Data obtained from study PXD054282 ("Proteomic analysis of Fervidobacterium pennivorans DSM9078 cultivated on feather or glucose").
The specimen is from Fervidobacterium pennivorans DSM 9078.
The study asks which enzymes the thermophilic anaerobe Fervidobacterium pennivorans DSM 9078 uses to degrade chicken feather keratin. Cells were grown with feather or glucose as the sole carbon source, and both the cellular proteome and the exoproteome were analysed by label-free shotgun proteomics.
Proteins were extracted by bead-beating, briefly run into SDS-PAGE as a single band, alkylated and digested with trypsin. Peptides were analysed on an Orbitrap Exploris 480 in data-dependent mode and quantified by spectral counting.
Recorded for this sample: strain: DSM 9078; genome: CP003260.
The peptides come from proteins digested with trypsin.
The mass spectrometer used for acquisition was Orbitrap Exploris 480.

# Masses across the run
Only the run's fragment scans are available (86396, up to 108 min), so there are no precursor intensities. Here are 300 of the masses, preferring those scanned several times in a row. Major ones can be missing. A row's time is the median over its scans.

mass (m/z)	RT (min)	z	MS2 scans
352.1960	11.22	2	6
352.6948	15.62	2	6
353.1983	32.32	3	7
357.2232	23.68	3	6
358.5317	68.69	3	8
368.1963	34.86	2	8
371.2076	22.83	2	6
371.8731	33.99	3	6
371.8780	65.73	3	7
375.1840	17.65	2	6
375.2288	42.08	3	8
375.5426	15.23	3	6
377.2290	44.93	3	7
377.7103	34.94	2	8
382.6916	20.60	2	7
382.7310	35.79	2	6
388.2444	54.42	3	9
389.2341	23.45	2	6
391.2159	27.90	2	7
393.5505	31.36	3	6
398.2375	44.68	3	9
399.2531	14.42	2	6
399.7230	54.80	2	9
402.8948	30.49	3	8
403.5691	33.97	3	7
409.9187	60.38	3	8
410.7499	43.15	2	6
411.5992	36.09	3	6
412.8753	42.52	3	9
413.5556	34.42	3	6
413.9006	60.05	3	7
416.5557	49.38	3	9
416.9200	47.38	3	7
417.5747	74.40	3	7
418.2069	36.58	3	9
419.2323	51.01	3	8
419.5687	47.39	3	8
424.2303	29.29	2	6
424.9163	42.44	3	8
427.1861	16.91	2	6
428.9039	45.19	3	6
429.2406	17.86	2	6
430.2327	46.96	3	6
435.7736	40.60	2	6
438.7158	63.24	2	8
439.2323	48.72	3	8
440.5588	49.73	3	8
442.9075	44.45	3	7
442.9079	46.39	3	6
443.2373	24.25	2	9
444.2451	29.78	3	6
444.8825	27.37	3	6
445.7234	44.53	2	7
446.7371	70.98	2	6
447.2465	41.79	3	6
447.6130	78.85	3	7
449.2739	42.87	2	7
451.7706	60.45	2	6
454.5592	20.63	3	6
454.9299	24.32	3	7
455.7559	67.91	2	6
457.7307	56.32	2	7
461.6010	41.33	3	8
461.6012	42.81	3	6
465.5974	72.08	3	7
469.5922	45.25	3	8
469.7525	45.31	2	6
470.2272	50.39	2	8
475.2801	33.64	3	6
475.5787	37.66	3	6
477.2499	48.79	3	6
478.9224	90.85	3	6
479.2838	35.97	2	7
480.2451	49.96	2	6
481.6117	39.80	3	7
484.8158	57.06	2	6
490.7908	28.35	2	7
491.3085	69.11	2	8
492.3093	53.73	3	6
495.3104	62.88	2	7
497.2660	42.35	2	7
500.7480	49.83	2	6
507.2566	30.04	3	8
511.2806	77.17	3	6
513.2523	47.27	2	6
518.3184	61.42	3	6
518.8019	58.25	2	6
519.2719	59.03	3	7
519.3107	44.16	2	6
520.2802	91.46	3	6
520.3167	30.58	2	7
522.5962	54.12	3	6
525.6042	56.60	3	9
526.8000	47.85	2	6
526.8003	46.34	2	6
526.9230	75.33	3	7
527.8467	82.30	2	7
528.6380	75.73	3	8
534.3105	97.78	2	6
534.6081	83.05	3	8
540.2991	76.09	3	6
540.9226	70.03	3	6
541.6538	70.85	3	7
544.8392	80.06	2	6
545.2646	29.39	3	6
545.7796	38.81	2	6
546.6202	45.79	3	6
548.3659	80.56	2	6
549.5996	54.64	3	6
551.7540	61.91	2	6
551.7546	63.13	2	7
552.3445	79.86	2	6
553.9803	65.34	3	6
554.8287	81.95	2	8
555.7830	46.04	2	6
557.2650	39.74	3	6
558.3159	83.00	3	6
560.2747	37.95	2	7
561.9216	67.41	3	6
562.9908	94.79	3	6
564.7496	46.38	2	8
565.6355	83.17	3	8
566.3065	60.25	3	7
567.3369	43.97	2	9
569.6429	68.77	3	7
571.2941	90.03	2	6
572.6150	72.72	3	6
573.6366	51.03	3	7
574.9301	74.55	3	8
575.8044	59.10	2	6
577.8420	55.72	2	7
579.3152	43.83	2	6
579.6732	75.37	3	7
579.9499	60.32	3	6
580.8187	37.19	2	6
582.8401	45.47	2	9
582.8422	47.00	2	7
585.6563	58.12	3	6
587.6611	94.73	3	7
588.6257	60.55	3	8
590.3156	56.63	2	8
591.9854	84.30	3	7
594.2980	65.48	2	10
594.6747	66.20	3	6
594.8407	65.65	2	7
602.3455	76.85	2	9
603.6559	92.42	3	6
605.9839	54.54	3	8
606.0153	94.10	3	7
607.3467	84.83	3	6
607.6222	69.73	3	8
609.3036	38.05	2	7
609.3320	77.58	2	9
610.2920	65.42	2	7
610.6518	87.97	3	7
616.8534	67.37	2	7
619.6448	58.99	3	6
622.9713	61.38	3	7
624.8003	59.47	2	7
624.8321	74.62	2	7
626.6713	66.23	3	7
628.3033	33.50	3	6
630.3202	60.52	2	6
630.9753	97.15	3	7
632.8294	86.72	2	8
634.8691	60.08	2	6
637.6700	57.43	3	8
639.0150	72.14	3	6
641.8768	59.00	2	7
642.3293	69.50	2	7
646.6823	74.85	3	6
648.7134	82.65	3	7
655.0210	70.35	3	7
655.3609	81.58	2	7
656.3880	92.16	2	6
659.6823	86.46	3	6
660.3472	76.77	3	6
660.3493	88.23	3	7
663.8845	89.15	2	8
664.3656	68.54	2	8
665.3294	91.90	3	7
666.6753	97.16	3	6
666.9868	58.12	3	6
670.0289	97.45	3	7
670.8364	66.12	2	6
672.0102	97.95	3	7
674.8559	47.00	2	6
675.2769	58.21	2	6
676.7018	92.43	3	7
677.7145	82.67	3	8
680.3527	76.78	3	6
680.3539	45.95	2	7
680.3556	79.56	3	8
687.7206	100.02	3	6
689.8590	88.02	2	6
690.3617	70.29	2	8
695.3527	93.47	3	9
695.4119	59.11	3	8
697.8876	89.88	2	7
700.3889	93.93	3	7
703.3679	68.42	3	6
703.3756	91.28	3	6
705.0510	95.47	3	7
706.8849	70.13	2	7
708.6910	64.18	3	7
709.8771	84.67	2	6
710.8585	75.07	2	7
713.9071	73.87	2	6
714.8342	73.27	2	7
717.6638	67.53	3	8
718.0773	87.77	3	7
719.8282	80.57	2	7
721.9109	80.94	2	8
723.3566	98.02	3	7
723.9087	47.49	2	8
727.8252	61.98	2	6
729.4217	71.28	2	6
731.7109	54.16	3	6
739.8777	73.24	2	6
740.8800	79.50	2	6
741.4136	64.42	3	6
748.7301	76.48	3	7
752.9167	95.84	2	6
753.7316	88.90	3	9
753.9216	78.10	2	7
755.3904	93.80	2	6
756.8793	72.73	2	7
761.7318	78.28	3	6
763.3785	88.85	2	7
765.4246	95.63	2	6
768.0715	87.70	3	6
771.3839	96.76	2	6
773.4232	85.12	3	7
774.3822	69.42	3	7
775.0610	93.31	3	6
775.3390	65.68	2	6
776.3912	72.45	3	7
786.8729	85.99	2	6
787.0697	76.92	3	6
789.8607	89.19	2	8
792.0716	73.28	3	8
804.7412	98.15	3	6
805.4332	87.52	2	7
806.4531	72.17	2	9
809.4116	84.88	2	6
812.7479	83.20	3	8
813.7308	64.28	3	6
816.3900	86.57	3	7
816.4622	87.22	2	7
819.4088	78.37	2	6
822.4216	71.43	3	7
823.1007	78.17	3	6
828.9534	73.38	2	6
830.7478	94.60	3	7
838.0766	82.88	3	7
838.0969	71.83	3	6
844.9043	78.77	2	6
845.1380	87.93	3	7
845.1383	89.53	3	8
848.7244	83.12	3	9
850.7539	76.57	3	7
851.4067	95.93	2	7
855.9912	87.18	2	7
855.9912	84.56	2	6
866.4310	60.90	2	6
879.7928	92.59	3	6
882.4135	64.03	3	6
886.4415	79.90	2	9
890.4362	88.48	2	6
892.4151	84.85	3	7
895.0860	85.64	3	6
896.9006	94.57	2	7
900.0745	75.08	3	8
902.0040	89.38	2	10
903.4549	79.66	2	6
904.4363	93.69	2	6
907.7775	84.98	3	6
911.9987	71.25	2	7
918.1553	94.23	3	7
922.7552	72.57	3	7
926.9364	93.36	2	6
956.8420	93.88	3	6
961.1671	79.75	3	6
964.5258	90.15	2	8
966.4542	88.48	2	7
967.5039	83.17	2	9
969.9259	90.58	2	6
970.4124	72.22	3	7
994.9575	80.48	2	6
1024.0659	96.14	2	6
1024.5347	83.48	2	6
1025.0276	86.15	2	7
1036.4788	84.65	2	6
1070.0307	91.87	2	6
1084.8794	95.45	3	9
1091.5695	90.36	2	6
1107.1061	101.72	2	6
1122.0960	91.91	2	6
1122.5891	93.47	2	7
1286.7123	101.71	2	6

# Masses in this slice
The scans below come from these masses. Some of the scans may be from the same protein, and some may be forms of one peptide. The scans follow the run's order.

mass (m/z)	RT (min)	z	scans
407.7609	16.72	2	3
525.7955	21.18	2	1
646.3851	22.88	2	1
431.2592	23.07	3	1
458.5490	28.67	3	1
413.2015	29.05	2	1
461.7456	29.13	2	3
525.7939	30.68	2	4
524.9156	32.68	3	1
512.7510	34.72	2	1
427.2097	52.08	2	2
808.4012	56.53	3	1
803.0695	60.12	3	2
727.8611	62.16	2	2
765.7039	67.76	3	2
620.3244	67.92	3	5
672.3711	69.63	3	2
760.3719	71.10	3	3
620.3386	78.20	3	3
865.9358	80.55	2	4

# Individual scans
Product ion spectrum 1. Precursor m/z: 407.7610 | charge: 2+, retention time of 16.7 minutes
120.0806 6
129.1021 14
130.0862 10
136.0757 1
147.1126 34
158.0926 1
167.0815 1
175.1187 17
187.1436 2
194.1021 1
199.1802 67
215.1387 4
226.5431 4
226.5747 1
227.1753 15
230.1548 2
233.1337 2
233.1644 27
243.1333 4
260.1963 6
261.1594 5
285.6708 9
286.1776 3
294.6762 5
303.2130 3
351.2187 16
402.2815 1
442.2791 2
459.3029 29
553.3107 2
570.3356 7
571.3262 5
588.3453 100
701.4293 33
Rank 1: IIEGVKR
Match confidence: 0.99
Protein: Transcriptional regulator with HTH domain and aminotransferase domain (Ferpe_0343, H9UAE1)
Fragment matches: y1-NH3 (158.0926); y1 (175.1187); a2 (199.1802); int IE-CO (215.1387); b2 (227.1753); y4^2+ (230.1548); int IE (243.1333); y5-H2O^2+ (285.6708); y5^2+ (294.6762); y2 (303.2130); y6^2+ (351.2187); y3 (402.2815); y4-NH3 (442.2791); y4 (459.3029); y5-H2O (570.3356); y5 (588.3453); y6 (701.4293)

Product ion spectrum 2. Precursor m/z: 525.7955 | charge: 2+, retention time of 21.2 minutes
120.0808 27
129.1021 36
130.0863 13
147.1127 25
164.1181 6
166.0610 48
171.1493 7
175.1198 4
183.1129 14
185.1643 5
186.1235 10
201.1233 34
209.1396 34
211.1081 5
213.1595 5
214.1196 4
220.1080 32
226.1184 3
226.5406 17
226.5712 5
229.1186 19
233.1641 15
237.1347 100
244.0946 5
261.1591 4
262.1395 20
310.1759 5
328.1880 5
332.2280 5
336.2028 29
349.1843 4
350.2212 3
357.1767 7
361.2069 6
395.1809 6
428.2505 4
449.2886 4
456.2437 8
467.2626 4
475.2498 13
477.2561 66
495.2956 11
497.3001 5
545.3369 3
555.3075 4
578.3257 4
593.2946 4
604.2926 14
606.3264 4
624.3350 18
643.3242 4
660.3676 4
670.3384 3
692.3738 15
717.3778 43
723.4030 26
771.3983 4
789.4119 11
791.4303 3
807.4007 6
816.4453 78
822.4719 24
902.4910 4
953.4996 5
Rank 1: EVVVEYGKK
Match confidence: 0.99
Protein: Transcriptional regulator with HTH domain and aminotransferase domain (Ferpe_0343, H9UAE1)
Fragment matches: y1-H2O (129.1021); y1-NH3 (130.0863); y1 (147.1127); a2 (201.1233); b2-H2O (211.1081); b2 (229.1186); b3-H2O (310.1759); b3 (328.1880); y3 (332.2280); int YGK (349.1843); y4 (495.2956); y5-H2O (606.3264); y5 (624.3350); y6 (723.4030); y7 (822.4719)
Likely also present: VHVIENVDK [z=2] - b2 (237.1347); y2 (262.1395); b3 (336.2028); y3 (361.2069); b4 (449.2886); y4 (475.2498); b5 (578.3257); y5 (604.2926); b6 (692.3738); y6 (717.3778); y7 (816.4453); y8 (953.4996)

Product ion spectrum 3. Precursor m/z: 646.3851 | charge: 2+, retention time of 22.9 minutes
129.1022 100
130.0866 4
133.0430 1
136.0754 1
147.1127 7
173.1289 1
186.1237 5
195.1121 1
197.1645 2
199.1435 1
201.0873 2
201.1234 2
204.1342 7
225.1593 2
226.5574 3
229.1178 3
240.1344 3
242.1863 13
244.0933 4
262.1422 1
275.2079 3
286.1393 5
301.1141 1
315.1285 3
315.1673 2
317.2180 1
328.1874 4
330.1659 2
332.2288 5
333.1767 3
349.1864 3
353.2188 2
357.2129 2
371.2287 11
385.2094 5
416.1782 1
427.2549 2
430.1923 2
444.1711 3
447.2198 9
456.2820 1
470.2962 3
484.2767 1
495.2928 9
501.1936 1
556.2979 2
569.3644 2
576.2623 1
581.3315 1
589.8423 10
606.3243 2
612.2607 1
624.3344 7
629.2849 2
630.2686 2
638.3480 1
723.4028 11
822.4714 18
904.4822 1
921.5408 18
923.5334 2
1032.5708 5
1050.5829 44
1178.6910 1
Compared with scan 2, this peptide measures about 241.18 Da heavier. The peaks in common include that scan's y1, y3, y4, y5, y6 and y7. Shifted by that mass: scan 2's b2 to 470.2962 (b4 here), b3 to 569.3644 (b5 here).
Rank 1: LKEVVVEYGKK
Match confidence: 0.99
Protein: Transcriptional regulator with HTH domain and aminotransferase domain (Ferpe_0343, H9UAE1)
Fragment matches: y1-H2O (129.1022); y1-NH3 (130.0866); imm(Y) (136.0754); y1 (147.1127); int GK (186.1237); int VV (199.1435); int EV-CO (201.1234); b2-NH3 (225.1593); int EV (229.1178); b2 (242.1863); y2 (275.2079); int EVV (328.1874); y3 (332.2288); int YGK (349.1864); b3-H2O (353.2188); int KEV (357.2129); b3 (371.2287); int EVVV (427.2549); int KEVV (456.2820); b4 (470.2962); y4 (495.2928); b5 (569.3644); y10-NH3^2+ (581.3315); y10^2+ (589.8423); y5-H2O (606.3243); y5 (624.3344); y6 (723.4028); y7 (822.4714); y8 (921.5408); y9-H2O (1032.5708); y9 (1050.5829)

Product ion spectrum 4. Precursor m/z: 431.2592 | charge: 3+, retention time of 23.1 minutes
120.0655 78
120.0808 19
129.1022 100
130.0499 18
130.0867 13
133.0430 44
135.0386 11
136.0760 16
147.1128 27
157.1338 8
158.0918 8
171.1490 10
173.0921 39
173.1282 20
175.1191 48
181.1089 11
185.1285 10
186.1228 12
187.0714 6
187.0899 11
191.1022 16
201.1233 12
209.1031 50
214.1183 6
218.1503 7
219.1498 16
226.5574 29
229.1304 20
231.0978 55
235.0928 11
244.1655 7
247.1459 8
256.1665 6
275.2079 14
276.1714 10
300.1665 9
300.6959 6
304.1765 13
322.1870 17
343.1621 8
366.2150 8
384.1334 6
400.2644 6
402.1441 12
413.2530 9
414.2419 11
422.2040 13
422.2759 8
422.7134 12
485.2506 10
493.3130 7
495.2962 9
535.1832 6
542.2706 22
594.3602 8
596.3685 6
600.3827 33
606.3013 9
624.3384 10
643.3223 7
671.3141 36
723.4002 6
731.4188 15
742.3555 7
Same neutral mass as scan 3, in a different charge state and at about the same time. Shared peaks include that scan's y1, y2, y4, y5 and y6.
Rank 1: LKEVVVEYGKK
Match confidence: 0.90
Protein: Transcriptional regulator with HTH domain and aminotransferase domain (Ferpe_0343, H9UAE1)
Fragment matches: y1-H2O (129.1022); y1-NH3 (130.0867); imm(Y) (136.0760); y1 (147.1128); y2 (275.2079); y4 (495.2962); y5 (624.3384); y6 (723.4002)

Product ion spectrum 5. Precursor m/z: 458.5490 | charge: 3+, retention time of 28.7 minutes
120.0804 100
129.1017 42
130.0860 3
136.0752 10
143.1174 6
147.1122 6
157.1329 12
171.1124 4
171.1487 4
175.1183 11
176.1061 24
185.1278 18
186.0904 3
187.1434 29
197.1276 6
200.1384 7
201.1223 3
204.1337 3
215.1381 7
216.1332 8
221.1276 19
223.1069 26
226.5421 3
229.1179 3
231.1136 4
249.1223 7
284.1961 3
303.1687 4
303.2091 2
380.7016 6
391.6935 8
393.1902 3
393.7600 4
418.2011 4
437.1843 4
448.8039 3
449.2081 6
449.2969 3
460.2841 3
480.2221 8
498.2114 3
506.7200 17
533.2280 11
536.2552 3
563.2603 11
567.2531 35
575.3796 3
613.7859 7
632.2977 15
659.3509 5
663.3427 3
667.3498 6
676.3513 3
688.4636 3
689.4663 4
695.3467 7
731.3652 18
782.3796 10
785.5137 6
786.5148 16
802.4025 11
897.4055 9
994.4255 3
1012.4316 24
Rank 1: FTIDDSKSSSMR
Match confidence: 0.99
Protein: Transcriptional regulator with HTH domain and aminotransferase domain (Ferpe_0343, H9UAE1)
Fragment matches: imm(F) (120.0804); y1 (175.1183); int TI-CO (187.1434); int TI-H2O (197.1276); int ID-CO (201.1223); int TI (215.1381); int SK (216.1332); a2 (221.1276); int ID (229.1179); b2-H2O (231.1136); b2 (249.1223); y7^2+ (391.6935); y3 (393.1902); y8^2+ (449.2081); y4 (480.2221); y9-NH3^2+ (498.2114); y9^2+ (506.7200); y10^2+ (563.2603); y5 (567.2531); y11^2+ (613.7859); y6 (695.3467); y7 (782.3796); y8 (897.4055); y9-H2O (994.4255); y9 (1012.4316)

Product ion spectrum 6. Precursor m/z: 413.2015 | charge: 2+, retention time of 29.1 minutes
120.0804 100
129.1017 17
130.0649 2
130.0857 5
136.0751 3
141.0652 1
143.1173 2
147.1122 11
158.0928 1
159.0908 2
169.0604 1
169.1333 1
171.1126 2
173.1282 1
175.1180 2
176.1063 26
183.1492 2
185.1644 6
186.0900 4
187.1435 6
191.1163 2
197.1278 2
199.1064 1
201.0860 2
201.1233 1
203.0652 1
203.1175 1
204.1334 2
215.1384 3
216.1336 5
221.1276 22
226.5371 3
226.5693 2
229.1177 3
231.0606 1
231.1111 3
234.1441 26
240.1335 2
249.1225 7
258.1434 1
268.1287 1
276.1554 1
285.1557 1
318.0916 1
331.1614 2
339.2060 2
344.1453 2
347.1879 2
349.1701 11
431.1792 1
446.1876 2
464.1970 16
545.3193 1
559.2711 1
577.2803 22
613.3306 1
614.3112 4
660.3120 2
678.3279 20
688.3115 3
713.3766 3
Against scan 5, the neutral mass is about 548.24 Da lighter. Recurring here: that scan's b2. Shifted by that mass: scan 5's y6 to 147.1122 (y1 here), y7 to 234.1441 (y2 here), y8 to 349.1701 (y3 here), y9 to 464.1970 (y4 here).
Rank 1: FTIDDSK
Match confidence: 0.99
Protein: Transcriptional regulator with HTH domain and aminotransferase domain (Ferpe_0343, H9UAE1)
Fragment matches: imm(F) (120.0804); y1-H2O (129.1017); y1-NH3 (130.0857); y1 (147.1122); int TI-CO (187.1435); int TI-H2O (197.1278); int ID-CO (201.1233); int DS (203.0652); int TI (215.1384); y2-H2O (216.1336); a2 (221.1276); int ID (229.1177); int DD (231.0606); b2-H2O (231.1111); y2 (234.1441); b2 (249.1225); int DDS (318.0916); y3-H2O (331.1614); int IDD (344.1453); y3 (349.1701); int IDDS (431.1792); y4-H2O (446.1876); y4 (464.1970); y5-H2O (559.2711); y5 (577.2803); y6-H2O (660.3120); y6 (678.3279)

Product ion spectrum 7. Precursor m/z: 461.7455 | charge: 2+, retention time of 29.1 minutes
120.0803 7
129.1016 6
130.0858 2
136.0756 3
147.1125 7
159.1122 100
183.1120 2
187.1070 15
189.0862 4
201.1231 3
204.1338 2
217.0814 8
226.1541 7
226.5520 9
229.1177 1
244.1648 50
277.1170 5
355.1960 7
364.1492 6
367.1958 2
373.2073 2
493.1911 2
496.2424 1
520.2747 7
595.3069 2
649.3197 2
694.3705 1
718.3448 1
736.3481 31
Against scan 2, the neutral mass is about 128.10 Da lighter. Recurring here: scan 2's b2 and y1. Moved by the same mass: scan 2's y3 to 204.1338 (y2 here), y4 to 367.1958 (y3 here), y5 to 496.2424 (y4 here), y6 to 595.3069 (y5 here), y7 to 694.3705 (y6 here).
Rank 1: EVVVEYGK
Match confidence: 0.90
Protein: Transcriptional regulator with HTH domain and aminotransferase domain (Ferpe_0343, H9UAE1)
Fragment matches: y1-H2O (129.1016); y1-NH3 (130.0858); imm(Y) (136.0756); y1 (147.1125); y2-NH3 (187.1070); a2 (201.1231); y2 (204.1338); b2 (229.1177); y3 (367.1958); y4 (496.2424); y5 (595.3069); y6 (694.3705)

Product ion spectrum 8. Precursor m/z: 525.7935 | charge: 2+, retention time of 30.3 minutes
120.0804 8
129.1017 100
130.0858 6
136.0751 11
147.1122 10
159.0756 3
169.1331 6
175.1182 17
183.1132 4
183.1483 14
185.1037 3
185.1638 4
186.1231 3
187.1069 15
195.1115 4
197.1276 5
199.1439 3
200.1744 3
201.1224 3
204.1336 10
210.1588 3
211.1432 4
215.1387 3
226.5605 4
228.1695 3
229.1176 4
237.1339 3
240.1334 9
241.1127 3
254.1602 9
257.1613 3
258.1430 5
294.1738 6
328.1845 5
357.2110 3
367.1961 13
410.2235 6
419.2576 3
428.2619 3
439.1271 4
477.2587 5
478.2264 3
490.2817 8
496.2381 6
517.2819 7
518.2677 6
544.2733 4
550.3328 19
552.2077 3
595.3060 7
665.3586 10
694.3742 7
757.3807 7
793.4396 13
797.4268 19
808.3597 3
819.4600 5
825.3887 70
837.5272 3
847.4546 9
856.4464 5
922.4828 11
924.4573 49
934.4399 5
Against scan 7, this peptide measures about 128.10 Da heavier. Shared peaks include scan 7's y1, y2, y3, y4, y5 and y6. Moved by the same mass: scan 7's b2 to 357.2110 (b3 here).
Rank 1: KEVVVEYGK
Match confidence: 0.99
Protein: Transcriptional regulator with HTH domain and aminotransferase domain (Ferpe_0343, H9UAE1)
Fragment matches: y1-H2O (129.1017); y1-NH3 (130.0858); imm(Y) (136.0751); y1 (147.1122); y2-H2O (186.1231); y2-NH3 (187.1069); y2 (204.1336); b2-H2O (240.1334); b2 (258.1430); int EVV (328.1845); b3 (357.2110); y3 (367.1961); y4-H2O (478.2264); y4 (496.2381); precursor-NH3^2+ (517.2819); y5 (595.3060); y6 (694.3742); y7 (793.4396); a7 (819.4600); b7 (847.4546); y8 (922.4828)

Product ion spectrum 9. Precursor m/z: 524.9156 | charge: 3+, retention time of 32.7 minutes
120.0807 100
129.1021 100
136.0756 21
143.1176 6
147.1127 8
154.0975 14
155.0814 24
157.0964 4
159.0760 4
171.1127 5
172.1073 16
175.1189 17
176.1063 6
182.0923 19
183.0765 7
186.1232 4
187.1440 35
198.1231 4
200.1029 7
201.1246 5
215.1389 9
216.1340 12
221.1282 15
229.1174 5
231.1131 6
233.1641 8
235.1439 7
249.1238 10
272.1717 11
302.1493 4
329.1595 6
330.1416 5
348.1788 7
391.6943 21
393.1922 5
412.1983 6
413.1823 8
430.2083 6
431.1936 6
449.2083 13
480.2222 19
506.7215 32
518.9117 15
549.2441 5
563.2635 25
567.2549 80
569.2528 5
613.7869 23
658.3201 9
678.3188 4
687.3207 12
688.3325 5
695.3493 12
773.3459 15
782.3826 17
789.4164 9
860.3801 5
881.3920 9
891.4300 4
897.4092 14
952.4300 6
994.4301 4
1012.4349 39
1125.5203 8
Against scan 5, this peptide measures about 199.10 Da heavier. Recurring here: scan 5's y7, y7^2+, y8, y8^2+, y9, y9^2+, y10^2+ and y11^2+.
Rank 1: QAFTIDDSKSSSMR
Match confidence: 0.99
Protein: Transcriptional regulator with HTH domain and aminotransferase domain (Ferpe_0343, H9UAE1)
Fragment matches: imm(F) (120.0807); a2 (172.1073); y1 (175.1189); b2-H2O (182.0923); b2-NH3 (183.0765); int TI-CO (187.1440); int SK-H2O (198.1231); b2 (200.1029); int ID-CO (201.1246); int TI (215.1389); int SK (216.1340); int FT-CO (221.1282); int ID (229.1174); int FT-H2O (231.1131); int FT (249.1238); b3-H2O (329.1595); b3-NH3 (330.1416); y6^2+ (348.1788); y7^2+ (391.6943); y3 (393.1922); b4-H2O (430.2083); b4-NH3 (431.1936); y8^2+ (449.2083); y4 (480.2222); y9^2+ (506.7215); precursor-H2O^3+ (518.9117); y5-H2O (549.2441); y10^2+ (563.2635); y5 (567.2549); y11^2+ (613.7869); b6-H2O (658.3201); y6-NH3 (678.3188); y12^2+ (687.3207); y6 (695.3493); b7-H2O (773.3459); y7 (782.3826); b8-H2O (860.3801); y8 (897.4092); y9-H2O (994.4301); y9 (1012.4349); y10 (1125.5203)

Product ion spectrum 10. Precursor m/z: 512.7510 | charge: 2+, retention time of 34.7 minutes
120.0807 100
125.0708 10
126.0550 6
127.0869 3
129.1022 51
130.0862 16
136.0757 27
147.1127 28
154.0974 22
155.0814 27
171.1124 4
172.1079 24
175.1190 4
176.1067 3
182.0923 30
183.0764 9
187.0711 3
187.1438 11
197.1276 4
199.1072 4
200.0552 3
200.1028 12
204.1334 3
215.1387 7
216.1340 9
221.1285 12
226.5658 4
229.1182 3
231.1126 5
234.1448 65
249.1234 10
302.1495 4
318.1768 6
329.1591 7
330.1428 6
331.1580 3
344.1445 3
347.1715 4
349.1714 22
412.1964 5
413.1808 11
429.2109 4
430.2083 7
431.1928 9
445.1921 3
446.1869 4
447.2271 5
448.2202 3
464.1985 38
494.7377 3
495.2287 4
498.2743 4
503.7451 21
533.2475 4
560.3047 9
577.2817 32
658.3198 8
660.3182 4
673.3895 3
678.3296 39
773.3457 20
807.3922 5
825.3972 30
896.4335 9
Relative to scan 6, the neutral mass is about 199.10 Da heavier. The peaks in common include that scan's y1, y2, y3, y4, y5 and y6. Shifted by that mass: that scan's b2 to 448.2202 (b4 here).
Rank 1: QAFTIDDSK
Match confidence: 0.99
Protein: Transcriptional regulator with HTH domain and aminotransferase domain (Ferpe_0343, H9UAE1)
Fragment matches: imm(F) (120.0807); y1-H2O (129.1022); y1-NH3 (130.0862); y1 (147.1127); a2 (172.1079); b2-H2O (182.0923); b2-NH3 (183.0764); int TI-CO (187.1438); int TI-H2O (197.1276); b2 (200.1028); int TI (215.1387); y2-H2O (216.1340); int FT-CO (221.1285); int ID (229.1182); int FT-H2O (231.1126); y2 (234.1448); int FT (249.1234); b3-H2O (329.1591); b3-NH3 (330.1428); y3-H2O (331.1580); int IDD (344.1445); b3 (347.1715); y3 (349.1714); b4-H2O (430.2083); b4-NH3 (431.1928); int TIDD (445.1921); y4-H2O (446.1869); b4 (448.2202); y4 (464.1985); precursor-H2O^2+ (503.7451); y5 (577.2817); b6-H2O (658.3198); y6-H2O (660.3182); y6 (678.3296); b7-H2O (773.3457); y7-H2O (807.3922); y7 (825.3972); y8 (896.4335)

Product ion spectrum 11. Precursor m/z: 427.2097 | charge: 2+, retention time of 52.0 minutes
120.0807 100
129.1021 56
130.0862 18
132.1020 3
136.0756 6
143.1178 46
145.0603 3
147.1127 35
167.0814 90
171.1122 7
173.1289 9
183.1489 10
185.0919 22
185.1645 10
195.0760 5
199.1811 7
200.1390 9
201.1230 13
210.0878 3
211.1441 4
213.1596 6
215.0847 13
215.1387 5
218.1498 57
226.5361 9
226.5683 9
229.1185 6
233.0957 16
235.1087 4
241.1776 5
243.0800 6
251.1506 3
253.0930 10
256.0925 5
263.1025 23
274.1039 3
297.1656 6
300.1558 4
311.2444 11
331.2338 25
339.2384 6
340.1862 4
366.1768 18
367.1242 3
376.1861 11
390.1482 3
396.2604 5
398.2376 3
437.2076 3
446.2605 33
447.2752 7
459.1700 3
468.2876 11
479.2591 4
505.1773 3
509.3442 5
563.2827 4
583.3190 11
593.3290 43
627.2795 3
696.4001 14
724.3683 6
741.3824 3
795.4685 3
Rank 1: EMFDIAK
Match confidence: 0.99
Protein: Transcriptional regulator with HTH domain and aminotransferase domain (Ferpe_0343, H9UAE1)
Fragment matches: imm(F) (120.0807); y1-H2O (129.1021); y1-NH3 (130.0862); y1 (147.1127); y2-H2O (200.1390); y2-NH3 (201.1230); y2 (218.1498); int DI (229.1185); a2 (233.0957); int FD-CO (235.1087); b2-H2O (243.0800); int FD (263.1025); y5^2+ (297.1656); int DIA (300.1558); y3 (331.2338); int FDI (376.1861); b3-H2O (390.1482); y4 (446.2605); b4-H2O (505.1773); y5 (593.3290); y6 (724.3683)

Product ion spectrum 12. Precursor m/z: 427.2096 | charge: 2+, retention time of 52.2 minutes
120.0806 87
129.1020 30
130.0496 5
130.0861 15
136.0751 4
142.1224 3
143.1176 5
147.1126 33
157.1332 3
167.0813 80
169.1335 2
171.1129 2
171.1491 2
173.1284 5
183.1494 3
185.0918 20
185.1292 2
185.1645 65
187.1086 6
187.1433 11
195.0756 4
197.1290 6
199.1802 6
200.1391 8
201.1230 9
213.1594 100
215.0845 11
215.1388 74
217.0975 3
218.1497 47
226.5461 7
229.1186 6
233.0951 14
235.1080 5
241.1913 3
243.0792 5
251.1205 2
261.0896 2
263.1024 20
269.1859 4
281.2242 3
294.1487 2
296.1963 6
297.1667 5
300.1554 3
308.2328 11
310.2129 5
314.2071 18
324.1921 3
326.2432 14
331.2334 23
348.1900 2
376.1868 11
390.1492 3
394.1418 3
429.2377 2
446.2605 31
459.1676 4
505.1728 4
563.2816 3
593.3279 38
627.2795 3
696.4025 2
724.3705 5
Same precursor as scan 11 and at about the same time. Shared peaks include that scan's y1, y2, y3, y4, y5, y5^2+ and y6.
Rank 1: EMFDIAK
Match confidence: 0.99
Protein: Transcriptional regulator with HTH domain and aminotransferase domain (Ferpe_0343, H9UAE1)
Fragment matches: imm(F) (120.0806); y1-H2O (129.1020); y1-NH3 (130.0861); y1 (147.1126); y2-H2O (200.1391); y2-NH3 (201.1230); y2 (218.1497); a2 (233.0951); b2-H2O (243.0792); b2 (261.0896); y5^2+ (297.1667); int DIA (300.1554); y3-NH3 (314.2071); y3 (331.2334); int FDI (376.1868); b3-H2O (390.1492); int MFD (394.1418); y4-NH3 (429.2377); y4 (446.2605); b4-H2O (505.1728); y5 (593.3279); y6 (724.3705)

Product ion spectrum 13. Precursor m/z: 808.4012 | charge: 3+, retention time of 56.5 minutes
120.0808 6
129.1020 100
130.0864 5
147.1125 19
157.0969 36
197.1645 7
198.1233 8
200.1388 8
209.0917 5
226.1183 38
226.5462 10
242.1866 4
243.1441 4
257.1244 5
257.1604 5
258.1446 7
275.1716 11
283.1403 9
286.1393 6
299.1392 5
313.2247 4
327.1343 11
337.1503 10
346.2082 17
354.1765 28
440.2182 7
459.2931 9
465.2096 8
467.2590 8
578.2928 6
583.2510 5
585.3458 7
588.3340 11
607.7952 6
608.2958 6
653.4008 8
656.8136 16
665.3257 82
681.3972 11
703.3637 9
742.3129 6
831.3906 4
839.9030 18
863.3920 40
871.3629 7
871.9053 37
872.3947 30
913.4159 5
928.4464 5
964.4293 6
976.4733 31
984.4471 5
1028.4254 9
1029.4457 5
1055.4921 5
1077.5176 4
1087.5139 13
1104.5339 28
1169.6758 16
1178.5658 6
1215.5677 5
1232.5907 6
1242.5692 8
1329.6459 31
Rank 1: KIYYIPGQAFTIDDSKSSSM[Oxidation]R
Match confidence: 0.90
Protein: Transcriptional regulator with HTH domain and aminotransferase domain (Ferpe_0343, H9UAE1)
Fragment matches: imm(F) (120.0808); b2 (242.1866); y5 (583.2510); a5 (653.4008); b5 (681.3972); y16-CH4SO^2+ (839.9030); y16-NH3^2+ (863.3920); y16^2+ (871.9053); y17^2+ (928.4464); y9-CH4SO (964.4293); y9 (1028.4254); y10-CH4SO (1077.5176); y11-CH4SO (1178.5658); y11 (1242.5692)
Likely also present: GVEPQQLC[Carbamidomethyl]DELAQK [z=2] - y1 (147.1125); b2 (157.0969); y2 (275.1716); b3 (286.1393); y3 (346.2082); y4 (459.2931); y5 (588.3340); y6 (703.3637); y8 (976.4733); y9 (1104.5339); y10 (1232.5907); y11 (1329.6459)

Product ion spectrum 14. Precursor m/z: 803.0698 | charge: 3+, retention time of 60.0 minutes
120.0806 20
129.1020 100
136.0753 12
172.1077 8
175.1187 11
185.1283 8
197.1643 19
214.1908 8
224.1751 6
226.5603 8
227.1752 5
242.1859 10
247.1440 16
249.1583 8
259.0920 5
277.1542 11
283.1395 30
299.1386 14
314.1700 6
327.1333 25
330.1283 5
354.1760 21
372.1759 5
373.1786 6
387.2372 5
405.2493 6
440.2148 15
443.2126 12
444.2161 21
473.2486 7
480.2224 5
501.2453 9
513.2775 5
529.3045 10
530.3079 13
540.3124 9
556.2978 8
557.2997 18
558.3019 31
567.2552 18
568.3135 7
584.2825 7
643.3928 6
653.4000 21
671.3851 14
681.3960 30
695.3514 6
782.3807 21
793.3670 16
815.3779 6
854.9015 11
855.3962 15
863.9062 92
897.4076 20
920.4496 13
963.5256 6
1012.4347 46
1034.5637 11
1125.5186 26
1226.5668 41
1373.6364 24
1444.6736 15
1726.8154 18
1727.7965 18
Relative to scan 13, the neutral mass is about 15.99 Da lighter. Shared peaks include scan 13's b2 and b5. Moved by the same mass, divided by the ion's charge: scan 13's y5 to 567.2552, y9 to 1012.4347, y11 to 1226.5668, y16^2+ to 863.9062, y17^2+ to 920.4496.
Rank 1: KIYYIPGQAFTIDDSKSSSMR
Match confidence: 0.99
Protein: Transcriptional regulator with HTH domain and aminotransferase domain (Ferpe_0343, H9UAE1)
Fragment matches: imm(F) (120.0806); imm(Y) (136.0753); y1 (175.1187); a2 (214.1908); b2-H2O (224.1751); b2 (242.1859); int IY-CO (249.1583); int IY (277.1542); int PGQ (283.1395); int YY-CO (299.1386); int YY (327.1333); int PGQA (354.1760); b3-H2O (387.2372); b3 (405.2493); int IYY (440.2148); y4 (480.2224); int PGQAF (501.2453); y5 (567.2552); b4 (568.3135); a5 (653.4000); b5 (681.3960); y6 (695.3514); y7 (782.3807); y15^2+ (815.3779); y16-H2O^2+ (854.9015); y16-NH3^2+ (855.3962); y16^2+ (863.9062); y8 (897.4076); y17^2+ (920.4496); b8 (963.5256); y9 (1012.4347); b9 (1034.5637); y10 (1125.5186); y11 (1226.5668); y12 (1373.6364); y13 (1444.6736); y16 (1726.8154)

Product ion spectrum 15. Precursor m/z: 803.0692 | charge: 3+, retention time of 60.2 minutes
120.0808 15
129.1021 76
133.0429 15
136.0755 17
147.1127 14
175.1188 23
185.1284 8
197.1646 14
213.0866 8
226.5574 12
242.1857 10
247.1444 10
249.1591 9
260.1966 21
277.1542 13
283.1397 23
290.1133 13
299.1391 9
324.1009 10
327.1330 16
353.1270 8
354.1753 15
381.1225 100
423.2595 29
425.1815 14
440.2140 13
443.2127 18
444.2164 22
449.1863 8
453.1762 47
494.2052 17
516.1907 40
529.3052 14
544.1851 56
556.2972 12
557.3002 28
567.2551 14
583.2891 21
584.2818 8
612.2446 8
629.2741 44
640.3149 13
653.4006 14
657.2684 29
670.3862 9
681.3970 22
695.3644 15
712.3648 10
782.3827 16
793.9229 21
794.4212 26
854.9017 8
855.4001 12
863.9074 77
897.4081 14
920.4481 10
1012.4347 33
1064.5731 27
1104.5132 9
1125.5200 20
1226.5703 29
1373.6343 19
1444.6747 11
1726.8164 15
The same precursor as scan 14 and at about the same time. The peaks in common include scan 14's y9, y10, y11, y12, y13, y16, y16^2+ and y17^2+.
Rank 1: KIYYIPGQAFTIDDSKSSSMR
Match confidence: 0.99
Protein: Transcriptional regulator with HTH domain and aminotransferase domain (Ferpe_0343, H9UAE1)
Fragment matches: imm(F) (120.0808); imm(Y) (136.0755); y1 (175.1188); b2 (242.1857); int PGQ (283.1397); int PGQA (354.1753); y5 (567.2551); a5 (653.4006); b5 (681.3970); y7 (782.3827); y16-H2O^2+ (854.9017); y16-NH3^2+ (855.4001); y16^2+ (863.9074); y8 (897.4081); y17^2+ (920.4481); y9 (1012.4347); y10 (1125.5200); y11 (1226.5703); y12 (1373.6343); y13 (1444.6747); y16 (1726.8164)

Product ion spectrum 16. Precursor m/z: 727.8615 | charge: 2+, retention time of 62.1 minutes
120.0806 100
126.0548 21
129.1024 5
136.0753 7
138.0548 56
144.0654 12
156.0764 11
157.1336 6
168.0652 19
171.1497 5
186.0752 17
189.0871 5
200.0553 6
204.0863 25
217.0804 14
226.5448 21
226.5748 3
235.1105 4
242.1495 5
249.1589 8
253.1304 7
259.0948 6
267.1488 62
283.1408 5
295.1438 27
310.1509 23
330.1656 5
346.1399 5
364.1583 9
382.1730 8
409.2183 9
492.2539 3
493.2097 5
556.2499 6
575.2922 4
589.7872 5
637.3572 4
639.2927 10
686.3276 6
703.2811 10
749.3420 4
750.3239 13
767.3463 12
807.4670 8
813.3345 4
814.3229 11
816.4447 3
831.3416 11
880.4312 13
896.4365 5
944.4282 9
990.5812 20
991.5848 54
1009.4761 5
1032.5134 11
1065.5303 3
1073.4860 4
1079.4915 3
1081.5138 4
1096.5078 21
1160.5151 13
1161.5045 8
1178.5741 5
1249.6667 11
Rank 1: YIPGQAFTIDDSK
Match confidence: 0.45
Could also be: something unlisted (prob. 0.55)
Protein: Transcriptional regulator with HTH domain and aminotransferase domain (Ferpe_0343, H9UAE1), if the peptide is right
Fragment matches: imm(F) (120.0806); y1-H2O (129.1024); imm(Y) (136.0753); a2 (249.1589); y11^2+ (589.7872); y8 (896.4365); y10 (1081.5138); y11 (1178.5741)

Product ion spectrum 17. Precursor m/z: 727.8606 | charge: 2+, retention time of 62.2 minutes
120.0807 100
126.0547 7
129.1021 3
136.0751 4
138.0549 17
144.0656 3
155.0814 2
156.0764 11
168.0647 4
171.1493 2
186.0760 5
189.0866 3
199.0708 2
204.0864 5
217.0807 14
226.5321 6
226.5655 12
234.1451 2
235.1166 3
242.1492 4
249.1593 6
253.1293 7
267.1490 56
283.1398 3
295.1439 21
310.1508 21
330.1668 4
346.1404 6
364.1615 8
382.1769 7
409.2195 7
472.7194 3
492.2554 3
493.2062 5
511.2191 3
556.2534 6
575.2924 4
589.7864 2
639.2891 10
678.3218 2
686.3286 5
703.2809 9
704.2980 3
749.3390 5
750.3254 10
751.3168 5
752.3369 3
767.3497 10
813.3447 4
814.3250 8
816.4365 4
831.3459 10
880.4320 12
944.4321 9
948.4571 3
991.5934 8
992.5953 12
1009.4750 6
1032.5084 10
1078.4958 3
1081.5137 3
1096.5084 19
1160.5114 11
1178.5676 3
Rank 1: YIPGQAFTIDDSK
Match confidence: 0.45
Could also be: something unlisted (prob. 0.55)
Protein: Transcriptional regulator with HTH domain and aminotransferase domain (Ferpe_0343, H9UAE1), if the peptide is right
Fragment matches: imm(F) (120.0807); y1-H2O (129.1021); imm(Y) (136.0751); y2 (234.1451); a2 (249.1593); int PGQ (283.1398); int TID (330.1668); y11^2+ (589.7864); y10 (1081.5137); y11 (1178.5676)

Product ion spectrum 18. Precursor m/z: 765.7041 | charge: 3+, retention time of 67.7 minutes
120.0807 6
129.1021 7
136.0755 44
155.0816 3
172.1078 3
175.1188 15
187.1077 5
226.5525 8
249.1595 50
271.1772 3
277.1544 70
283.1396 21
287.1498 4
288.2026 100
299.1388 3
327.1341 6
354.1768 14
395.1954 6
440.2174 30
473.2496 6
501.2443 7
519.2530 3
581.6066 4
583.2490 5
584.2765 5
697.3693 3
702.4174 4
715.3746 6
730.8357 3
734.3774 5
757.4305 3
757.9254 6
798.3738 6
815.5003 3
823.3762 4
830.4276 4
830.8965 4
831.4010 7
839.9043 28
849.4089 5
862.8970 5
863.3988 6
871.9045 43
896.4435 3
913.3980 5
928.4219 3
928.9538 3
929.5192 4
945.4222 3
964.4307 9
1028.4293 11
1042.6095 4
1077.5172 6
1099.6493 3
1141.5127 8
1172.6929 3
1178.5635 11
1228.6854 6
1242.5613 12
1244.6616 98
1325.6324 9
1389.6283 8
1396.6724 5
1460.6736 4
Against scan 13, this peptide measures about 128.09 Da lighter. The peaks in common include scan 13's y5, y9, y11 and y16^2+.
Rank 1: IYYIPGQAFTIDDSKSSSM[Oxidation]R
Match confidence: 0.99
Protein: Transcriptional regulator with HTH domain and aminotransferase domain (Ferpe_0343, H9UAE1)
Fragment matches: imm(F) (120.0807); imm(Y) (136.0755); int PG (155.0816); y1 (175.1188); a2 (249.1595); b2 (277.1544); int PGQ (283.1396); int YY-CO (299.1388); int YY (327.1341); int PGQA (354.1768); b3 (440.2174); int PGQAF (501.2443); y5-CH4SO (519.2530); y5 (583.2490); y13^2+ (730.8357); y7-CH4SO (734.3774); y7 (798.3738); y15^2+ (823.3762); y16-CH4SO^2+ (839.9043); y8-CH4SO (849.4089); y16-H2O^2+ (862.8970); y16-H2O^2+ 13C (863.3988); y16^2+ (871.9045); y8 (913.3980); y9-CH4SO (964.4307); y9 (1028.4293); y10-CH4SO (1077.5172); y10 (1141.5127); y11-CH4SO (1178.5635); y11 (1242.5613); y12-CH4SO (1325.6324); y12 (1389.6283); y13-CH4SO (1396.6724); y13 (1460.6736)
Likely also present: FREGNLIVLSDIR [z=2] - y2 (288.2026); y6 (702.4174); y7 (815.5003); b8 (929.5192); b9 (1042.6095); y10 (1099.6493); y11 (1228.6854); b11 (1244.6616)

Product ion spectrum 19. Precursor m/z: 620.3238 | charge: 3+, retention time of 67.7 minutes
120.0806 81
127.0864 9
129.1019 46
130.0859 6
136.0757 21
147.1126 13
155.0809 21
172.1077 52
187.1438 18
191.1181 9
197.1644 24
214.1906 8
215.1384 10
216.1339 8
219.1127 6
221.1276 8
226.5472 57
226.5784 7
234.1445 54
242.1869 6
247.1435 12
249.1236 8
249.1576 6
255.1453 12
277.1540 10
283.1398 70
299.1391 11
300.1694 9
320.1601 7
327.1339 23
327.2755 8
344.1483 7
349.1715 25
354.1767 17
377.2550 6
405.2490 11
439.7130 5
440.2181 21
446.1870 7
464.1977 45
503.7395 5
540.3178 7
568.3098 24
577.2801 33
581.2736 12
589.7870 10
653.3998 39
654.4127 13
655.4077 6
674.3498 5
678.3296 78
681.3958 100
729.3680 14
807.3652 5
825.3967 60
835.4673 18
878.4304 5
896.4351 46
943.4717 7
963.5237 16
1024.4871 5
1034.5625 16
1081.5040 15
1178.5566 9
Relative to scan 15, the neutral mass is about 548.24 Da lighter. Shared peaks include that scan's b2 and b5. Moved by the same mass: scan 15's y7 to 234.1445 (y2 here), y8 to 349.1715 (y3 here), y9 to 464.1977 (y4 here), y10 to 577.2801 (y5 here), y11 to 678.3296 (y6 here).
Rank 1: KIYYIPGQAFTIDDSK
Match confidence: 0.99
Protein: Transcriptional regulator with HTH domain and aminotransferase domain (Ferpe_0343, H9UAE1)
Fragment matches: imm(F) (120.0806); int PG-CO (127.0864); y1-H2O (129.1019); y1-NH3 (130.0859); imm(Y) (136.0757); y1 (147.1126); int PG (155.0809); int TI-CO (187.1438); int AF-CO (191.1181); a2 (214.1906); int TI (215.1384); y2-H2O (216.1339); int AF (219.1127); int FT-CO (221.1276); y2 (234.1445); b2 (242.1869); int FT (249.1236); int IY-CO (249.1576); int IY (277.1540); int PGQ (283.1398); int YY-CO (299.1391); int AFT (320.1601); int YY (327.1339); y3 (349.1715); int PGQA (354.1767); a3 (377.2550); b3 (405.2490); y8-H2O^2+ (439.7130); int IYY (440.2181); y4-H2O (446.1870); y4 (464.1977); y9-H2O^2+ (503.7395); a4 (540.3178); b4 (568.3098); y5 (577.2801); y11-NH3^2+ (581.2736); y11^2+ (589.7870); a5 (653.3998); y6 (678.3296); b5 (681.3958); y7 (825.3967); b7 (835.4673); y8-H2O (878.4304); y8 (896.4351); b8 (963.5237); y9 (1024.4871); b9 (1034.5625); y10 (1081.5040); y11 (1178.5566)

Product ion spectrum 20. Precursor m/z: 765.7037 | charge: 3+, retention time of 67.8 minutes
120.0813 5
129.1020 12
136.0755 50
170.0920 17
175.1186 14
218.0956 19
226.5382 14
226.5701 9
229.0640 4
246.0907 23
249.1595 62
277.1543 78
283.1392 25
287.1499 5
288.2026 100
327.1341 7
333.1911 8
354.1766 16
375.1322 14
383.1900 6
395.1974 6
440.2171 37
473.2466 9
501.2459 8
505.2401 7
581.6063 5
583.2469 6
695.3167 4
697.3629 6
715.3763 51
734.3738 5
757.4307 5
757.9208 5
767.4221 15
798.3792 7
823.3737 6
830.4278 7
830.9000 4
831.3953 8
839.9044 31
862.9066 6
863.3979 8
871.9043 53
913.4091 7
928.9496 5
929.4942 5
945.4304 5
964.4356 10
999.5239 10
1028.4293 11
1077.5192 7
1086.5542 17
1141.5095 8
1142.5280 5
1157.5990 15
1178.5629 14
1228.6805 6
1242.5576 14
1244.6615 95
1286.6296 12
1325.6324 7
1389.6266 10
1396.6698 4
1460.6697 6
Same precursor as scan 18 and at about the same time. Recurring here: scan 18's y8, y9, y10, y11, y12, y13, y15^2+ and y16^2+.
Rank 1: IYYIPGQAFTIDDSKSSSM[Oxidation]R
Match confidence: 0.99
Protein: Transcriptional regulator with HTH domain and aminotransferase domain (Ferpe_0343, H9UAE1)
Fragment matches: imm(F) (120.0813); imm(Y) (136.0755); y1 (175.1186); a2 (249.1595); b2 (277.1543); int PGQ (283.1392); int PGQA (354.1766); b3 (440.2171); int PGQAF (501.2459); y5 (583.2469); y12^2+ (695.3167); y7-CH4SO (734.3738); y7 (798.3792); y15^2+ (823.3737); y16-CH4SO^2+ (839.9044); y16-H2O^2+ (862.9066); y16-NH3^2+ (863.3979); y16^2+ (871.9043); y8 (913.4091); y9-CH4SO (964.4356); y9 (1028.4293); y10-CH4SO (1077.5192); y10 (1141.5095); y11-CH4SO (1178.5629); y11 (1242.5576); y12-CH4SO (1325.6324); y12 (1389.6266); y13-CH4SO (1396.6698); y13 (1460.6697)

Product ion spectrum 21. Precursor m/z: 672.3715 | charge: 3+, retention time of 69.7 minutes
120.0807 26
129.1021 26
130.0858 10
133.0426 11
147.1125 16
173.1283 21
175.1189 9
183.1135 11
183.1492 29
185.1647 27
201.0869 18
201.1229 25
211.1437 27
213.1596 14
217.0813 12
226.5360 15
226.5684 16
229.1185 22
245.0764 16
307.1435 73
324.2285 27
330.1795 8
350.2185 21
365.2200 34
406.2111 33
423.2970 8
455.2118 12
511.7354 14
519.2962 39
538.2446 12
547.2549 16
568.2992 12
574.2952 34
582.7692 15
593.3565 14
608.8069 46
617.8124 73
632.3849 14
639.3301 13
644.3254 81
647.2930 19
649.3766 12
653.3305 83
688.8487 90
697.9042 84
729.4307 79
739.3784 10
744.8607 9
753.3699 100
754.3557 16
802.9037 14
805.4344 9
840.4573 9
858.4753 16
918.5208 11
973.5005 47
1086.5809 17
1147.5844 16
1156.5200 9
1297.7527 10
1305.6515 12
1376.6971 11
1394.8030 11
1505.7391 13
Rank 1: LSFC[Carbamidomethyl]LPPEEKIIEGVKR
Match confidence: 0.90
Protein: Transcriptional regulator with HTH domain and aminotransferase domain (Ferpe_0343, H9UAE1)
Fragment matches: imm(F) (120.0807); imm(C(cam)) (133.0426); a2 (173.1283); y1 (175.1189); b2-H2O (183.1135); b2 (201.1229); b3-H2O (330.1795); y11^2+ (649.3766); y12^2+ (697.9042); y11 (1297.7527); y12 (1394.8030)

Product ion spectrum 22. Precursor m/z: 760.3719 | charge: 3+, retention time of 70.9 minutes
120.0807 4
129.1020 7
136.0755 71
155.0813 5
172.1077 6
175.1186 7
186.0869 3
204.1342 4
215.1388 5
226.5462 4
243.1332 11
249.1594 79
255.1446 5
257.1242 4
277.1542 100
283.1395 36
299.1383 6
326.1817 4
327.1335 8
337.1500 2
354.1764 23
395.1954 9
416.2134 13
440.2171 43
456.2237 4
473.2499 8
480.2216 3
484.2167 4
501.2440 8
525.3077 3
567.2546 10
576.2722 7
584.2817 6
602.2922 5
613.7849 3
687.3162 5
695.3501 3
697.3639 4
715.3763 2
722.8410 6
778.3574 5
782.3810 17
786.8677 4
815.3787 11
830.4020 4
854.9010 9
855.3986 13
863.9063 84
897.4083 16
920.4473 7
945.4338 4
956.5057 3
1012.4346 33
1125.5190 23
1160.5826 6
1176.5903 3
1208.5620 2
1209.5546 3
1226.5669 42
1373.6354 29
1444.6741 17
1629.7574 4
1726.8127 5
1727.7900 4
Relative to scan 20, the neutral mass is about 16.00 Da lighter. Recurring here: scan 20's b2, b3 and y1. Shifted by that mass: scan 20's y5 to 567.2546, y7 to 782.3810, y8 to 897.4083, y9 to 1012.4346, y10 to 1125.5190.
Rank 1: IYYIPGQAFTIDDSKSSSMR
Match confidence: 0.99
Protein: Transcriptional regulator with HTH domain and aminotransferase domain (Ferpe_0343, H9UAE1)
Fragment matches: imm(F) (120.0807); imm(Y) (136.0755); int PG (155.0813); y1 (175.1186); int GQ (186.0869); int TI (215.1388); a2 (249.1594); int GQA (257.1242); b2 (277.1542); int PGQ (283.1395); int YY-CO (299.1383); int YY (327.1335); int PGQA (354.1764); b3 (440.2171); y4 (480.2216); int PGQAF (501.2440); y5 (567.2546); int PGQAFT (602.2922); y11^2+ (613.7849); y12^2+ (687.3162); y6 (695.3501); y13^2+ (722.8410); y14-NH3^2+ (778.3574); y7 (782.3810); y14^2+ (786.8677); y15^2+ (815.3787); y16-H2O^2+ (854.9010); y16-NH3^2+ (855.3986); y16^2+ (863.9063); y8 (897.4083); y17^2+ (920.4473); y9 (1012.4346); y10 (1125.5190); y11-H2O (1208.5620); y11 (1226.5669); y12 (1373.6354); y13 (1444.6741); y15 (1629.7574); y16 (1726.8127)

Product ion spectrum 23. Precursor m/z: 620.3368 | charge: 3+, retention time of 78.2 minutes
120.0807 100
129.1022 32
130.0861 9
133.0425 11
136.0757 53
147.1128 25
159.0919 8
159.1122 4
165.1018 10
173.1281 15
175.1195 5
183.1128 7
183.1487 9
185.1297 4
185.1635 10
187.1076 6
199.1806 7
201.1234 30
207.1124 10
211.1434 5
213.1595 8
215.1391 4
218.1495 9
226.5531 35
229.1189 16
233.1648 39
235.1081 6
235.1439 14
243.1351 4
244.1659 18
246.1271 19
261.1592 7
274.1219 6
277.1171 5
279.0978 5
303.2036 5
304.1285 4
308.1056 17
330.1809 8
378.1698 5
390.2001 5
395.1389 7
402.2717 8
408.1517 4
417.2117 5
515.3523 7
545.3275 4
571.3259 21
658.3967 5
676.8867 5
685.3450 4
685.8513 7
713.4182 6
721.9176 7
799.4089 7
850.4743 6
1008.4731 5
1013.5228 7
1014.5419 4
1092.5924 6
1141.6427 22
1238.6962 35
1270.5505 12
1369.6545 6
Compared with scan 21, the neutral mass is about 156.10 Da lighter. The peaks in common include that scan's b2. Shifted by that mass, divided by the ion's charge: that scan's y11 to 1141.6427 (y10 here), y11^2+ to 571.3259 (y10^2+ here), y12 to 1238.6962 (y11 here).
Rank 1: LSFC[Carbamidomethyl]LPPEEKIIEGVK
Match confidence: 0.90
Protein: Transcriptional regulator with HTH domain and aminotransferase domain (Ferpe_0343, H9UAE1)
Fragment matches: imm(F) (120.0807); y1-H2O (129.1022); y1-NH3 (130.0861); imm(C(cam)) (133.0425); y1 (147.1128); a2 (173.1281); b2-H2O (183.1128); b2 (201.1234); y3 (303.2036); b3-H2O (330.1809); int SFC[Carbamidomethyl] (395.1389); y5 (545.3275); y10^2+ (571.3259); y10 (1141.6427); y11 (1238.6962)

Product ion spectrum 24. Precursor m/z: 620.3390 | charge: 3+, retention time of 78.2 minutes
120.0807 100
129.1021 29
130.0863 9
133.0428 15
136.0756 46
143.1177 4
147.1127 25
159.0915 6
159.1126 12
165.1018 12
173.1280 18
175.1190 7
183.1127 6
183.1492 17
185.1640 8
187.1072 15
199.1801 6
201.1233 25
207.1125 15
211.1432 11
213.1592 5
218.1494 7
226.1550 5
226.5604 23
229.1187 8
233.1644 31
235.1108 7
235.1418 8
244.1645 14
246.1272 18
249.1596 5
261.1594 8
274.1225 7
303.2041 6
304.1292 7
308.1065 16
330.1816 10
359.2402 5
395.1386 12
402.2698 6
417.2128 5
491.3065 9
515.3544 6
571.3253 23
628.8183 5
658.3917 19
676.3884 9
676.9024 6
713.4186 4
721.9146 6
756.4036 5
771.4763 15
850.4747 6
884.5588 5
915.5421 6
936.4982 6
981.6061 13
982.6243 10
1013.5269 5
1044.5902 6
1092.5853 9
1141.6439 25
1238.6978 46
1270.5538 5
Same precursor as scan 23 and at about the same time. Recurring here: scan 23's b2, y1, y3, y10, y10^2+ and y11.
Rank 1: LSFC[Carbamidomethyl]LPPEEKIIEGVK
Match confidence: 0.99
Protein: Transcriptional regulator with HTH domain and aminotransferase domain (Ferpe_0343, H9UAE1)
Fragment matches: imm(F) (120.0807); y1-H2O (129.1021); y1-NH3 (130.0863); imm(C(cam)) (133.0428); y1 (147.1127); a2 (173.1280); b2-H2O (183.1127); b2 (201.1233); y3 (303.2041); b3-H2O (330.1816); int SFC[Carbamidomethyl] (395.1386); y10^2+ (571.3253); y12^2+ (676.3884); y13^2+ (756.4036); y8 (915.5421); y9 (1044.5902); y10 (1141.6439); y11 (1238.6978)

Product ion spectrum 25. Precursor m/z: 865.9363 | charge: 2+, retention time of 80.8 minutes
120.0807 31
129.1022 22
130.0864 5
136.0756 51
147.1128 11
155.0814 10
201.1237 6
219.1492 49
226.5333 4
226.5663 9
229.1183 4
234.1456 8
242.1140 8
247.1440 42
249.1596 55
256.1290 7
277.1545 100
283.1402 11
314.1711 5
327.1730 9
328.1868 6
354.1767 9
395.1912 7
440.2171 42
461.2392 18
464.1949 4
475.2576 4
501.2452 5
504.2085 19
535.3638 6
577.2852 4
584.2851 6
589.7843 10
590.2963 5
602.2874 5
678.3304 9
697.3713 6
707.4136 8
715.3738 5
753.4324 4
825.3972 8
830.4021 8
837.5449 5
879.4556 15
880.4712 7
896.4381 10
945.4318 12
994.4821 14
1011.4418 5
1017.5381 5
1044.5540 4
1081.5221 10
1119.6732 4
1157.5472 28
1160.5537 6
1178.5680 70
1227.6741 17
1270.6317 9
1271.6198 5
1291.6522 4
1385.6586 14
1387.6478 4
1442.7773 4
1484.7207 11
Relative to scan 19, the neutral mass is about 128.09 Da lighter. Shared peaks include that scan's y4, y5, y6, y7, y8, y10, y11 and y11^2+. Shifted by that mass: that scan's b3 to 277.1545 (b2 here), b4 to 440.2171 (b3 here).
Rank 1: IYYIPGQAFTIDDSK
Match confidence: 0.99
Protein: Transcriptional regulator with HTH domain and aminotransferase domain (Ferpe_0343, H9UAE1)
Fragment matches: imm(F) (120.0807); y1-H2O (129.1022); y1-NH3 (130.0864); imm(Y) (136.0756); y1 (147.1128); int PG (155.0814); int ID-CO (201.1237); int ID (229.1183); y2 (234.1456); a2 (249.1596); b2 (277.1545); int PGQ (283.1402); int PGQA (354.1767); b3 (440.2171); y4 (464.1949); int PGQAF (501.2452); y5 (577.2852); y11^2+ (589.7843); y6 (678.3304); y7 (825.3972); y8 (896.4381); y10 (1081.5221); y11-H2O (1160.5537); y11 (1178.5680); y12 (1291.6522)

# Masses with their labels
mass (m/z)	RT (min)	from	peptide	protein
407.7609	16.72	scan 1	IIEGVKR	Transcriptional regulator with HTH domain and aminotransferase domain (H9UAE1)
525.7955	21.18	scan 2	EVVVEYGKK	Transcriptional regulator with HTH domain and aminotransferase domain (H9UAE1)
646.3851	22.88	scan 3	LKEVVVEYGKK	Transcriptional regulator with HTH domain and aminotransferase domain (H9UAE1)
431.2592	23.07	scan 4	LKEVVVEYGKK	Transcriptional regulator with HTH domain and aminotransferase domain (H9UAE1)
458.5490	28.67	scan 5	FTIDDSKSSSMR	Transcriptional regulator with HTH domain and aminotransferase domain (H9UAE1)
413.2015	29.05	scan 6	FTIDDSK	Transcriptional regulator with HTH domain and aminotransferase domain (H9UAE1)
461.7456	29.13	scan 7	EVVVEYGK	Transcriptional regulator with HTH domain and aminotransferase domain (H9UAE1)
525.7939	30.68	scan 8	KEVVVEYGK	Transcriptional regulator with HTH domain and aminotransferase domain (H9UAE1)
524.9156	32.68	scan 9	QAFTIDDSKSSSMR	Transcriptional regulator with HTH domain and aminotransferase domain (H9UAE1)
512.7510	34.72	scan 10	QAFTIDDSK	Transcriptional regulator with HTH domain and aminotransferase domain (H9UAE1)
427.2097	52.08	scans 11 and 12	EMFDIAK	Transcriptional regulator with HTH domain and aminotransferase domain (H9UAE1)
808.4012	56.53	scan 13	KIYYIPGQAFTIDDSKSSSM[Oxidation]R	Transcriptional regulator with HTH domain and aminotransferase domain (H9UAE1)
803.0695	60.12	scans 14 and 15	KIYYIPGQAFTIDDSKSSSMR	Transcriptional regulator with HTH domain and aminotransferase domain (H9UAE1)
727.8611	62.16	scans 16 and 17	YIPGQAFTIDDSK (only a guess)	Transcriptional regulator with HTH domain and aminotransferase domain (H9UAE1), if the peptide is right
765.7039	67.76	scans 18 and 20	IYYIPGQAFTIDDSKSSSM[Oxidation]R	Transcriptional regulator with HTH domain and aminotransferase domain (H9UAE1)
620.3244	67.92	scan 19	KIYYIPGQAFTIDDSK	Transcriptional regulator with HTH domain and aminotransferase domain (H9UAE1)
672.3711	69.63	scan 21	LSFC[Carbamidomethyl]LPPEEKIIEGVKR	Transcriptional regulator with HTH domain and aminotransferase domain (H9UAE1)
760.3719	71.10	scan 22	IYYIPGQAFTIDDSKSSSMR	Transcriptional regulator with HTH domain and aminotransferase domain (H9UAE1)
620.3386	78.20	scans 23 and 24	LSFC[Carbamidomethyl]LPPEEKIIEGVK	Transcriptional regulator with HTH domain and aminotransferase domain (H9UAE1)
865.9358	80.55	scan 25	IYYIPGQAFTIDDSK	Transcriptional regulator with HTH domain and aminotransferase domain (H9UAE1)

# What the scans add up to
- Scans 1, 2, 3, 4, 5, 6, 7, 8, 9, 10, 11, 12, 13, 14, 15, 18, 19, 20, 21, 22, 23, 24 and 25: 16 peptides of Transcriptional regulator with HTH domain and aminotransferase domain (Ferpe_0343, H9UAE1). These scans cover residues 350-356 and 359-407 of its 411 residues. Scans 16 and 17 may belong here too.